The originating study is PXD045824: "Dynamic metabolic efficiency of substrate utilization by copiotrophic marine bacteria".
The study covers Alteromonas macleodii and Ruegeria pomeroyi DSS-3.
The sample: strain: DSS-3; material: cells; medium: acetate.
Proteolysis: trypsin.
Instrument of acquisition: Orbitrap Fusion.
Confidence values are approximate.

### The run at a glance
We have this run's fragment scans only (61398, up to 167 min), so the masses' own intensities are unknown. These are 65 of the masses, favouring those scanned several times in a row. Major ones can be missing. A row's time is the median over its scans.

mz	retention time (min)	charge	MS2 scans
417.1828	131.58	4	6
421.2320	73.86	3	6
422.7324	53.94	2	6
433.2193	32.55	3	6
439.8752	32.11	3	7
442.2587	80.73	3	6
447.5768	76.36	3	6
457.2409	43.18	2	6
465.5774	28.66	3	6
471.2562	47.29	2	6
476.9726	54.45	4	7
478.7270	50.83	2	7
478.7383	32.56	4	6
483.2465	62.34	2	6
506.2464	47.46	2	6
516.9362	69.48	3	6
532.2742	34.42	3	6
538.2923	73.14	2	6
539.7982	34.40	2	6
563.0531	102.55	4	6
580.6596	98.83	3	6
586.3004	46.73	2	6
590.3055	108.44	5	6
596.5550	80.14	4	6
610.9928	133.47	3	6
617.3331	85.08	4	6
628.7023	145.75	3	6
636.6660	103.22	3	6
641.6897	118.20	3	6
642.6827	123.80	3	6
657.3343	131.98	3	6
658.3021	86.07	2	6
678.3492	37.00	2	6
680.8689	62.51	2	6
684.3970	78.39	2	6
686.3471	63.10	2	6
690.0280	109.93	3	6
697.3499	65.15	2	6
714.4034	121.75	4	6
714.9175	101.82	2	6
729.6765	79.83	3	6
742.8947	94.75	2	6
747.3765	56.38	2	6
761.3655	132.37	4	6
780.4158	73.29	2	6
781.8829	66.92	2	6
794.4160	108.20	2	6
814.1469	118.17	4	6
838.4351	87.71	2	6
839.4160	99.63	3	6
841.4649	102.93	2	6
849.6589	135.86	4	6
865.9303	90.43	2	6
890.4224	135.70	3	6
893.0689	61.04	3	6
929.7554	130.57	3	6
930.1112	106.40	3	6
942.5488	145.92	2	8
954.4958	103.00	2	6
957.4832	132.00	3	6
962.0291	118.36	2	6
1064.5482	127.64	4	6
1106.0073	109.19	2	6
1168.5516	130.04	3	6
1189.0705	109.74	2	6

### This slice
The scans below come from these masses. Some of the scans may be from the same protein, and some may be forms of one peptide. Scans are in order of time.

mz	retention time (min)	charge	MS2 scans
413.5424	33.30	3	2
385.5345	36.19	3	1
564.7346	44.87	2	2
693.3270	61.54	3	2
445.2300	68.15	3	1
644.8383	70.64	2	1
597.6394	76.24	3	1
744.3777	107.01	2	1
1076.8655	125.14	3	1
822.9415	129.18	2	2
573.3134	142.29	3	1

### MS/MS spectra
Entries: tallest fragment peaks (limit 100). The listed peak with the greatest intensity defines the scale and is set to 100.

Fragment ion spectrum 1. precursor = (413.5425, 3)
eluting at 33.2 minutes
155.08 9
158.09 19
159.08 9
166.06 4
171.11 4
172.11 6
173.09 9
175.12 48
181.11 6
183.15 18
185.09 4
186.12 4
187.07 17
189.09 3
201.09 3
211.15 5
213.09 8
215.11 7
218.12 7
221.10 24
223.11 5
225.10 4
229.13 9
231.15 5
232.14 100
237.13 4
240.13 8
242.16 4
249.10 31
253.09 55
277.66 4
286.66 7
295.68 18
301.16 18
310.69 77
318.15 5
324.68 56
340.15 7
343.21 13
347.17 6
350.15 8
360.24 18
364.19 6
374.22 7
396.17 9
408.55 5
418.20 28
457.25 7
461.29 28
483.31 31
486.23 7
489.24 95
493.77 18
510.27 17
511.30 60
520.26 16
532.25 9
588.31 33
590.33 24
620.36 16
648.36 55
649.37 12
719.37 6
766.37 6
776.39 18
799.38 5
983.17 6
Proposed peptide: HDPLGEETGKR
Confidence: 0.99
Matched peaks: 175.12 [y1] | 360.24 [y3] | 461.29 [y4] | 231.15 [y4^2] | 590.33 [y5] | 719.37 [y6] | 776.39 [y7] | 493.77 [y9^2] | 253.09 [b2] | 350.15 [b3] | 520.26 [b5] | 158.09 [y1-17] | 343.21 [y3-17] | 172.11 [y3-17^2] | 286.66 [y5-18^2] | 225.10 [a2]
Probable co-eluting peptide: SGRPLHVAADGR (3+), giving 232.14 [y2] | 301.16 [b3] | 347.17 [y3] | 418.20 [y4] | 489.24 [y5] | 511.30 [b5] | 588.31 [y6] | 648.36 [b6]

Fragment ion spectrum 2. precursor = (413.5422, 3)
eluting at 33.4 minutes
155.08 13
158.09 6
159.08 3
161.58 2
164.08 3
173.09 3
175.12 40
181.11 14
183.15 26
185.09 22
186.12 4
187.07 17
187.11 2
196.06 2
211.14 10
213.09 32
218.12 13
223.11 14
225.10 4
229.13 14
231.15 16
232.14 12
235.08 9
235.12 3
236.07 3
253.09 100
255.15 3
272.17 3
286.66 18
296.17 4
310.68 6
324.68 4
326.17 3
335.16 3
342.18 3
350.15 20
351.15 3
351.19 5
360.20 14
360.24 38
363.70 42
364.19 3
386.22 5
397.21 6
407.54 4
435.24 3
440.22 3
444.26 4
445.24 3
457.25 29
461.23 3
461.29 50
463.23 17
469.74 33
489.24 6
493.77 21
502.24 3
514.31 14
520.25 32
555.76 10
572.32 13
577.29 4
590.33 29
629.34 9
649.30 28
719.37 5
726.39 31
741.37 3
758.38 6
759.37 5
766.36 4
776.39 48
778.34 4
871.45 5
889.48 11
Same precursor as scan 1 and at about the same time. The peaks in common include scan 1's y1, y3, y4, y4^2, y5, y6, y7 and y9^2.
Proposed peptide: HDPLGEETGKR
Confidence: 0.99
Matched peaks: 175.12 [y1] | 360.24 [y3] | 461.29 [y4] | 231.15 [y4^2] | 590.33 [y5] | 719.37 [y6] | 776.39 [y7] | 889.48 [y8] | 445.24 [y8^2] | 493.77 [y9^2] | 253.09 [b2] | 350.15 [b3] | 463.23 [b4] | 520.25 [b5] | 649.30 [b6] | 778.34 [b7] | 158.09 [y1-17] | 444.26 [y4-17] | 572.32 [y5-18] | 286.66 [y5-18^2] | 351.19 [y6-18^2] | 758.38 [y7-18] | 759.37 [y7-17] | 235.08 [b2-18] | 502.24 [b5-18] | 225.10 [a2] | 435.24 [a4] | 407.54 [precursor-18^3] | 159.08 [int(TG)] | 183.15 [int(PL-28)] | 185.09 [int(DP-28)] | 186.12 [int(GK)] | 187.07 [int(GE)] | 211.14 [int(PL)] | 213.09 [int(DP)] | 326.17 [int(DPL)] | 397.21 [int(PLGE)]
Probable co-eluting peptide: MGDPDPDKNPR (3+), giving 272.17 [y2] | 386.22 [y3] | 514.31 [y4] | 629.34 [y5] | 726.39 [y6]

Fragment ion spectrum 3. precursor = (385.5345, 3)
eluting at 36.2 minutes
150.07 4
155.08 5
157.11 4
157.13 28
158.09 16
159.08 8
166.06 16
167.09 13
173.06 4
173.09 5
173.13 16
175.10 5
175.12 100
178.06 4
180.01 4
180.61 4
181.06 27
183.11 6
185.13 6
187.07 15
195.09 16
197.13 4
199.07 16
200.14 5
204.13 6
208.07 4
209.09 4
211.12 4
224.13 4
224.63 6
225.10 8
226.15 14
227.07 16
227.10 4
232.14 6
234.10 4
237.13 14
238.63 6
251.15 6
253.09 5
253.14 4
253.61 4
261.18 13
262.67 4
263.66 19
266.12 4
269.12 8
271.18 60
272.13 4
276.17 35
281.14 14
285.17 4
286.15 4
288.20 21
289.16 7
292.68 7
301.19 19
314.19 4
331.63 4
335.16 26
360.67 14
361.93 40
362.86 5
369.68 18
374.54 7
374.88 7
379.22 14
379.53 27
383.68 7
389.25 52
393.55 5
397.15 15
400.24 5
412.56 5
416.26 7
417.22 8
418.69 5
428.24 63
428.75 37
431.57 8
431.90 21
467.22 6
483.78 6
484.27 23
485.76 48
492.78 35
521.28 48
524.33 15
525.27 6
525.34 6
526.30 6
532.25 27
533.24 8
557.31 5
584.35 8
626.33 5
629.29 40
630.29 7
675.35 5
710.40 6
Proposed peptide: ERVEDHLTR
Confidence: 0.99
Matched peaks: 175.12 [y1] | 276.17 [y2] | 389.25 [y3] | 263.66 [y4^2] | 286.15 [b2] | 629.29 [b5] | 383.68 [b6^2] | 157.11 [y1-18] | 158.09 [y1-17] | 269.12 [b2-17] | 379.53 [precursor-18^3] | 467.22 [int(DHLT)]

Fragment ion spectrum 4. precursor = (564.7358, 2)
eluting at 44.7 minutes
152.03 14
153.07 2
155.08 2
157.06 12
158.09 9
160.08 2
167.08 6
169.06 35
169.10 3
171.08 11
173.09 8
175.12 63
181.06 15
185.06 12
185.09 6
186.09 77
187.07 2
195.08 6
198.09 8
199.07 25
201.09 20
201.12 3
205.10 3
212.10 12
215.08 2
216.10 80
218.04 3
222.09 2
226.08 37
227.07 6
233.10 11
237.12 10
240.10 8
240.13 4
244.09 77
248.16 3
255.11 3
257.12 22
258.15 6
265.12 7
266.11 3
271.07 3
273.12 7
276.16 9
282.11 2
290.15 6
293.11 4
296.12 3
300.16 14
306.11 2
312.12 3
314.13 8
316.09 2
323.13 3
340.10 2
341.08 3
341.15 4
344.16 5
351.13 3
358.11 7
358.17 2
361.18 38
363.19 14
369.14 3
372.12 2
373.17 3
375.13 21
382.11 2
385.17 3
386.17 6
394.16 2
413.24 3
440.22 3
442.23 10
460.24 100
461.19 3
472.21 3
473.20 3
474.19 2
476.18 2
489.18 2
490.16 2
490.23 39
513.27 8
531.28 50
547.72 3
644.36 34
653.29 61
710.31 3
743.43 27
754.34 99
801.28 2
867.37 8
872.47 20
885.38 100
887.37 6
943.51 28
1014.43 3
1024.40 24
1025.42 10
Proposed peptide: NEMTYEADR
Confidence: 0.99
Matched peaks: 175.12 [y1] | 290.15 [y2] | 361.18 [y3] | 490.23 [y4] | 653.29 [y5] | 754.34 [y6] | 885.38 [y7] | 1014.43 [y8] | 244.09 [b2] | 375.13 [b3] | 476.18 [b4] | 158.09 [y1-17] | 273.12 [y2-17] | 344.16 [y3-17] | 472.21 [y4-18] | 473.20 [y4-17] | 867.37 [y7-18] | 226.08 [b2-18] | 227.07 [b2-17] | 358.11 [b3-17] | 216.10 [a2] | 173.09 [int(EA-28)] | 187.07 [int(AD)] | 201.09 [int(EA)] | 205.10 [int(MT-28)] | 215.08 [int(MT-18)] | 233.10 [int(MT)] | 237.12 [int(TY-28)] | 265.12 [int(TY)] | 293.11 [int(YE)] | 394.16 [int(TYE)]
Probable co-eluting peptide: GQAEVIAPSEK (2+), giving 186.09 [b2] | 257.12 [b3] | 276.16 [y2] | 363.19 [y3] | 386.17 [b4] | 460.24 [y4] | 531.28 [y5] | 644.36 [y6] | 743.43 [y7] | 872.47 [y8] | 943.51 [y9]

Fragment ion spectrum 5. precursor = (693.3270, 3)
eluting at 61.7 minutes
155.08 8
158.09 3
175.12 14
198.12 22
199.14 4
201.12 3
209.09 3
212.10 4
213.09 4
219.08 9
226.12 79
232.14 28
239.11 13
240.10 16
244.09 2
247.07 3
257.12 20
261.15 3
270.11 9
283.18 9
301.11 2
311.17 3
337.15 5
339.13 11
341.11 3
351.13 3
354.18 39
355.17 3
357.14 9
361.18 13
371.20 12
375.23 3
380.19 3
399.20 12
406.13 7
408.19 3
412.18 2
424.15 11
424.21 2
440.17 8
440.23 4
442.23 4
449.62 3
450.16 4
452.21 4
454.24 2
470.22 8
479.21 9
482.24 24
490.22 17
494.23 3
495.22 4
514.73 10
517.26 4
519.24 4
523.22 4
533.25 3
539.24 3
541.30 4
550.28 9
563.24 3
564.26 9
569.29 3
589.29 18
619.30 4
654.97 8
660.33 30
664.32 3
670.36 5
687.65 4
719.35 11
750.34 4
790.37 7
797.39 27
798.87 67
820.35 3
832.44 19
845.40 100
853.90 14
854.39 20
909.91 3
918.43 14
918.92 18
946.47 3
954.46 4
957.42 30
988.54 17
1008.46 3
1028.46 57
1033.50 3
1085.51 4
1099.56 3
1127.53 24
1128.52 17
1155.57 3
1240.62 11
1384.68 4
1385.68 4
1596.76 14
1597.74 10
Proposed peptide: PQQQPDGSLVAC(+57.02)HAVEEGR
Confidence: 0.90
Matched peaks: 175.12 [y1] | 232.14 [y2] | 361.18 [y3] | 490.22 [y4] | 589.29 [y5] | 660.33 [y6] | 797.39 [y7] | 399.20 [y7^2] | 957.42 [y8] | 479.21 [y8^2] | 1028.46 [y9] | 514.73 [y9^2] | 1127.53 [y10] | 564.26 [y10^2] | 1240.62 [y11] | 664.32 [y12^2] | 1384.68 [y13] | 750.34 [y14^2] | 1596.76 [y15] | 798.87 [y15^2] | 226.12 [b2] | 354.18 [b3] | 482.24 [b4] | 158.09 [y1-17] | 790.37 [y15-17^2] | 853.90 [y16-18^2] | 854.39 [y16-17^2] | 918.43 [y17-17^2] | 209.09 [b2-17] | 337.15 [b3-17] | 820.35 [b8-18] | 1033.50 [b10-17] | 198.12 [a2] | 454.24 [a4] | 687.65 [precursor-17^3] | 201.12 [int(SL)] | 213.09 [int(PD)] | 257.12 [int(QQ)] | 270.11 [int(PDG)] | 357.14 [int(PDGS)] | 440.17 [int(AC(+57.02)HA)] | 470.22 [int(PDGSL)] | 569.29 [int(PDGSLV)] | 1385.68 [y13 M+1]

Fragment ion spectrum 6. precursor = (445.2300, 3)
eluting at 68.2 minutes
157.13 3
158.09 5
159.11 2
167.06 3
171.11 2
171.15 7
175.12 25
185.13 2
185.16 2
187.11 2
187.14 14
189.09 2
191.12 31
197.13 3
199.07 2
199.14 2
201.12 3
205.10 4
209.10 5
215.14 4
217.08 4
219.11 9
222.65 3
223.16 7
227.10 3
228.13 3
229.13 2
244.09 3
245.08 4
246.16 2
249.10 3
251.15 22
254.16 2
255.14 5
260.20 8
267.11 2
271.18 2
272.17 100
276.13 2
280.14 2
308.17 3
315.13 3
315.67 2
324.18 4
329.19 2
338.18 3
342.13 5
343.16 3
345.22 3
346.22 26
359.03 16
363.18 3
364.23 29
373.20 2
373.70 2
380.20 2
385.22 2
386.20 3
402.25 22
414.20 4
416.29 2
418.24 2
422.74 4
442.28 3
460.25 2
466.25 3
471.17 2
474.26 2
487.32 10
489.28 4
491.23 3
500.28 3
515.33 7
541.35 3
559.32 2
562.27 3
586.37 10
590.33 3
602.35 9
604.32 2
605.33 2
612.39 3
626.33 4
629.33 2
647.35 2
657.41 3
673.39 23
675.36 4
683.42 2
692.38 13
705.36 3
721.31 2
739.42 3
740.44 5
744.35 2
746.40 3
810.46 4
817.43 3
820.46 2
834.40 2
Proposed peptide: HLIPEDEIDPR
Confidence: 0.99
Matched peaks: 175.12 [y1] | 272.17 [y2] | 500.28 [y4] | 629.33 [y5] | 744.35 [y6] | 251.15 [b2] | 364.23 [b3] | 590.33 [b5] | 705.36 [b6] | 834.40 [b7] | 158.09 [y1-17] | 254.16 [y2-18] | 255.14 [y2-17] | 346.22 [b3-18] | 223.16 [a2] | 342.13 [int(PED)] | 471.17 [int(PEDE)]
Probable co-eluting peptide: APGHAQLAALGVAR (3+), giving 246.16 [y2] | 345.22 [y3] | 363.18 [b4] | 402.25 [y4] | 515.33 [y5] | 562.27 [b6] | 586.37 [y6] | 675.36 [b7] | 746.40 [b8] | 817.43 [b9]

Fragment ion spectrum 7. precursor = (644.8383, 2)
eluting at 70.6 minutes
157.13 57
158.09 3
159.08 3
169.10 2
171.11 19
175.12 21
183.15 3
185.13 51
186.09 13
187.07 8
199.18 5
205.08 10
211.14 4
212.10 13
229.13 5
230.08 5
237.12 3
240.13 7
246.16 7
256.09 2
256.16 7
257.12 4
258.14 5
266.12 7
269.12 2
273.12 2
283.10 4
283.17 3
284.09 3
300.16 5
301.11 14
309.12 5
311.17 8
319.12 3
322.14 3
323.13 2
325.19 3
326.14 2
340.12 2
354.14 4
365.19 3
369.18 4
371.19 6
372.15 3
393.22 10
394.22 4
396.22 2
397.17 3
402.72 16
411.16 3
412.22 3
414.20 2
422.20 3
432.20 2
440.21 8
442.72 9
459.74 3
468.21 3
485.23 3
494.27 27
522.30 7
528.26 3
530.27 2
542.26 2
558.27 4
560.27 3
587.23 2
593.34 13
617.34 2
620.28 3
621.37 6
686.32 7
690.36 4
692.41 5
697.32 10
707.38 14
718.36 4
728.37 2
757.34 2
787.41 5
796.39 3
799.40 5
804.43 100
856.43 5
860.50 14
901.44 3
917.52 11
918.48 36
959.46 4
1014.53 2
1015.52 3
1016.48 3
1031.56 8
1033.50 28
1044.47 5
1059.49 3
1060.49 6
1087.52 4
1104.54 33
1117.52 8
Proposed peptide: ALADNPNVTFAR
Confidence: 0.99
Matched peaks: 175.12 [y1] | 246.16 [y2] | 393.22 [y3] | 494.27 [y4] | 593.34 [y5] | 707.38 [y6] | 804.43 [y7] | 402.72 [y7^2] | 918.48 [y8] | 459.74 [y8^2] | 1033.50 [y9] | 1104.54 [y10] | 185.13 [b2] | 256.16 [b3] | 371.19 [b4] | 485.23 [b5] | 158.09 [y1-17] | 229.13 [y2-17] | 690.36 [y6-17] | 787.41 [y7-17] | 901.44 [y8-17] | 1016.48 [y9-17] | 1087.52 [y10-17] | 468.21 [b5-17] | 157.13 [a2] | 159.08 [int(AD-28)] | 187.07 [int(AD)] | 212.10 [int(NP)] | 230.08 [int(DN)] | 300.16 [int(LAD)] | 301.11 [int(ADN)] | 311.17 [int(PNV)] | 326.14 [int(NPN)] | 412.22 [int(PNVT)] | 414.20 [int(LADN)]
Probable co-eluting peptide: AVSAYVHQLGGGE (2+), giving 171.11 [b2] | 205.08 [y2] | 258.14 [b3] | 319.12 [y4] | 432.20 [y5] | 560.27 [y6] | 697.32 [y7] | 728.37 [b7] | 796.39 [y8] | 856.43 [b8] | 959.46 [y9] | 1117.52 [y11]

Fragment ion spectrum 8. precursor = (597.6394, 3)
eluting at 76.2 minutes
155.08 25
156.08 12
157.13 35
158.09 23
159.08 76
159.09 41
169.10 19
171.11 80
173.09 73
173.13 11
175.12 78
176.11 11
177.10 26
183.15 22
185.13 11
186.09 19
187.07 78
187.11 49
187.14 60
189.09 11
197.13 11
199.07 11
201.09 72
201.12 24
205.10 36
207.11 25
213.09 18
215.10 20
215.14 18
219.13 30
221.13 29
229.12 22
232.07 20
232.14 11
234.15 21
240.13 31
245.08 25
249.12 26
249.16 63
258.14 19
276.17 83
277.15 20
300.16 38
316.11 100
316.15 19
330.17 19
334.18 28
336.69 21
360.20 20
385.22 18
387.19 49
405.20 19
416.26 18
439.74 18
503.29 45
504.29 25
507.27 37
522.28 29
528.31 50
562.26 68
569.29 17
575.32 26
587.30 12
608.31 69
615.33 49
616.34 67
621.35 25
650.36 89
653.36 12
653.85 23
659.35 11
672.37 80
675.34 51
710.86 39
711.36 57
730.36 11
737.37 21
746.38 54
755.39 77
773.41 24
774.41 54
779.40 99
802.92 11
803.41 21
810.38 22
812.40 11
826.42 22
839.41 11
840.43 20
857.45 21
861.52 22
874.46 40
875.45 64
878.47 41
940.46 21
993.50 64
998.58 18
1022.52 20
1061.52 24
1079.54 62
Proposed peptide: LYAAHGVQFQISNEGR selected as M+1
Confidence: 0.75
Other candidates: something else - 0.25
Matched peaks: 175.12 [y1] | 232.14 [y2] | 562.26 [y5] | 675.34 [y6] | 277.15 [b2] | 840.43 [b8] | 158.09 [y1-17] | 249.16 [a2]

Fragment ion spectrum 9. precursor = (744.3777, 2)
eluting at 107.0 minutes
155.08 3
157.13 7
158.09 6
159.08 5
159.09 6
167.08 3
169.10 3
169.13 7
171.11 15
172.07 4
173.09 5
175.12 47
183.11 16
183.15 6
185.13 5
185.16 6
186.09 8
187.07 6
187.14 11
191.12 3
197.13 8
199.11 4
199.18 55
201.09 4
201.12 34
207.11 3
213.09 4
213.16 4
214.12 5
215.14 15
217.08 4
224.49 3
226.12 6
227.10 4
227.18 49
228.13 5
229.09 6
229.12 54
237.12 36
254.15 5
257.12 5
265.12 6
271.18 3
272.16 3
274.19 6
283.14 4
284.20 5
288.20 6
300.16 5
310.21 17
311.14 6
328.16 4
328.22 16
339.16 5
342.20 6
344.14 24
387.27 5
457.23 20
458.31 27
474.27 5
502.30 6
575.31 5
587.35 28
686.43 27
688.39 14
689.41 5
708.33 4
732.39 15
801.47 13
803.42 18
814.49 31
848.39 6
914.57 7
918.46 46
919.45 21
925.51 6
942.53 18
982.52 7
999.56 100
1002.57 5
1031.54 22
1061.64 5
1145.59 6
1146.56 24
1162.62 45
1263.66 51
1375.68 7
Proposed peptide: IDLDIDATEDLVR
Confidence: 0.90
Matched peaks: 175.12 [y1] | 274.19 [y2] | 387.27 [y3] | 502.30 [y4] | 732.39 [y6] | 803.42 [y7] | 918.46 [y8] | 1031.54 [y9] | 1146.56 [y10] | 229.12 [b2] | 342.20 [b3] | 457.23 [b4] | 158.09 [y1-17] | 201.12 [a2] | 344.14 [int(DLD)]

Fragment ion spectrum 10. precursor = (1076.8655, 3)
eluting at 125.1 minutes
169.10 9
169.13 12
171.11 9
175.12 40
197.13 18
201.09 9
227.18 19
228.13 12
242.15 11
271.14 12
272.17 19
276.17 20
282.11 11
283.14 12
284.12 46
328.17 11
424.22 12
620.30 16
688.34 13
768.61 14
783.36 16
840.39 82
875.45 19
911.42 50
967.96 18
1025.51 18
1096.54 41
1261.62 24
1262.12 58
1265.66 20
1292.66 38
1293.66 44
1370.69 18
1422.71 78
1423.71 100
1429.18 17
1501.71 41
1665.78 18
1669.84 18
Proposed peptide: not identified

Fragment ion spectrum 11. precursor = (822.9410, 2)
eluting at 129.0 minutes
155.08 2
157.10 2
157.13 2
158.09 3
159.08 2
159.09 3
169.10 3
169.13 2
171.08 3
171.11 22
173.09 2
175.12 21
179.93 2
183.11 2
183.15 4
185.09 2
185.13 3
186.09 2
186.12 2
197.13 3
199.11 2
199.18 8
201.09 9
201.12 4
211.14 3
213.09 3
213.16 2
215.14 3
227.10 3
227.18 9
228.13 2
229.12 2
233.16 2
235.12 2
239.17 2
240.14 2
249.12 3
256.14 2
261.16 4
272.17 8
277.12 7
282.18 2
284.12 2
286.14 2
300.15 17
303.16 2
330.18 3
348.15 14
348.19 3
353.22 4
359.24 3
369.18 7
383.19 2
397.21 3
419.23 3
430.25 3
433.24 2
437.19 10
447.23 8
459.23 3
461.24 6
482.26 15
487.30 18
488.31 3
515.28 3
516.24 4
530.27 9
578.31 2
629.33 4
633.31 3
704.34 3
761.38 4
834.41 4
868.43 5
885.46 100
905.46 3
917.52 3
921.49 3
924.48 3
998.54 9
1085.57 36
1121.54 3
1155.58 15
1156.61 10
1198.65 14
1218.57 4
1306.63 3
Proposed peptide: VAEFLSIPWDQALR
Confidence: 0.99
Matched peaks: 175.12 [y1] | 359.24 [y3] | 487.30 [y4] | 885.46 [y7] | 998.54 [y8] | 1085.57 [y9] | 1198.65 [y10] | 171.11 [b2] | 300.15 [b3] | 447.23 [b4] | 158.09 [y1-17] | 868.43 [y7-17] | 629.33 [b6-18] | 419.23 [a4] | 157.13 [int(AL-28)] | 173.09 [int(AE-28)] | 183.11 [int(LS-18)] | 183.15 [int(IP-28)] | 185.13 [int(AL)] | 201.09 [int(AE)] | 201.12 [int(LS)] | 211.14 [int(IP)] | 233.16 [int(FL-28)] | 249.12 [int(EF-28)] | 261.16 [int(FL)] | 277.12 [int(EF)] | 330.18 [int(FLS-18)] | 348.15 [int(AEF)] | 348.19 [int(FLS)] | 159.09 [imm. W]

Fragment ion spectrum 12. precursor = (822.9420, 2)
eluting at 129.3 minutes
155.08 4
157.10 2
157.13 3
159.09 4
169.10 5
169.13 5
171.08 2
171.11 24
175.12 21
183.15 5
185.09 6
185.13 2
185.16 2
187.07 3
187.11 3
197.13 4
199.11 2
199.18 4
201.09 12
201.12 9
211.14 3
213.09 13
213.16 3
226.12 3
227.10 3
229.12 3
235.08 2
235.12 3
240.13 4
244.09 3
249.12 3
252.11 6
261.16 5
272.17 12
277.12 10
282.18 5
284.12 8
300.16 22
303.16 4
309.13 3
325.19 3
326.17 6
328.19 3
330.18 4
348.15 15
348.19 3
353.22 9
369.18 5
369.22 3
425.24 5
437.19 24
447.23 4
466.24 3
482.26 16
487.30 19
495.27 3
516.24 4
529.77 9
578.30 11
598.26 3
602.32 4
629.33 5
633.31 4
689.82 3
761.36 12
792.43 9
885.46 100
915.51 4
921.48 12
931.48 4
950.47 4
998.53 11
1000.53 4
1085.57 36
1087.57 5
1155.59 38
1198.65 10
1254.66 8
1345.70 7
Same precursor as scan 11 and at about the same time. Recurring here: scan 11's b3, b4, y1, y4, y7, y8, y9 and y10.
Proposed peptide: VAEFLSIPWDQALR
Confidence: 0.99
Matched peaks: 175.12 [y1] | 487.30 [y4] | 602.32 [y5] | 885.46 [y7] | 998.53 [y8] | 1085.57 [y9] | 1198.65 [y10] | 171.11 [b2] | 300.16 [b3] | 447.23 [b4] | 629.33 [b6-18] | 348.15 [int(AEF)] | 598.26 [int(PWDQA)] | 159.09 [imm. W]

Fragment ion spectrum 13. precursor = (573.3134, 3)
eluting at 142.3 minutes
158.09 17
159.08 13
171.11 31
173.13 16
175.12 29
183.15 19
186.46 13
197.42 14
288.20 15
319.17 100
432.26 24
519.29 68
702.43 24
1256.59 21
Proposed peptide: unidentified

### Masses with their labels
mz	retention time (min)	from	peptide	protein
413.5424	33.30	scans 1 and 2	HDPLGEETGKR	Endonuclease/exonuclease/phosphatase family protein (Q5LUE5)
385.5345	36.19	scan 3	ERVEDHLTR	Endonuclease/exonuclease/phosphatase family protein (Q5LUE5)
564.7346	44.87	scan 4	NEMTYEADR	Peptide O-xylosyltransferase (Q5LN93)
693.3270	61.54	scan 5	PQQQPDGSLVAC(+57.02)HAVEEGR	Oligopeptide/dipeptide ABC transporter, ATP-binding protein (Q5LLY7)
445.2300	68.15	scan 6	HLIPEDEIDPR	Peptide O-xylosyltransferase (Q5LN93)
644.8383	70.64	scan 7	ALADNPNVTFAR	Peptide O-xylosyltransferase (Q5LN93)
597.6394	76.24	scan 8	LYAAHGVQFQISNEGR selected as M+1 (uncertain)	Peptide O-xylosyltransferase (Q5LN93), if the peptide is right
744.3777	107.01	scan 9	IDLDIDATEDLVR	Endonuclease/exonuclease/phosphatase family protein (Q5LUE5)
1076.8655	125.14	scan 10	unknown	-
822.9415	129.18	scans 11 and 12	VAEFLSIPWDQALR	Peptide O-xylosyltransferase (Q5LN93)
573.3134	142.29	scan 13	unknown	-

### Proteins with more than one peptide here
- Scans 1, 2, 3 and 9: 3 peptides of Endonuclease/exonuclease/phosphatase family protein (SPO1109, Q5LUE5). These scans cover residues 111-121, 135-147 and 206-214 of its 337 residues.
- Scans 4, 6, 7, 11 and 12: 4 peptides of Peptide O-xylosyltransferase (SPO3319, Q5LN93). These scans cover residues 50-61, 227-237, 469-477 and 502-515 of its 525 residues. Scan 8 may belong here too.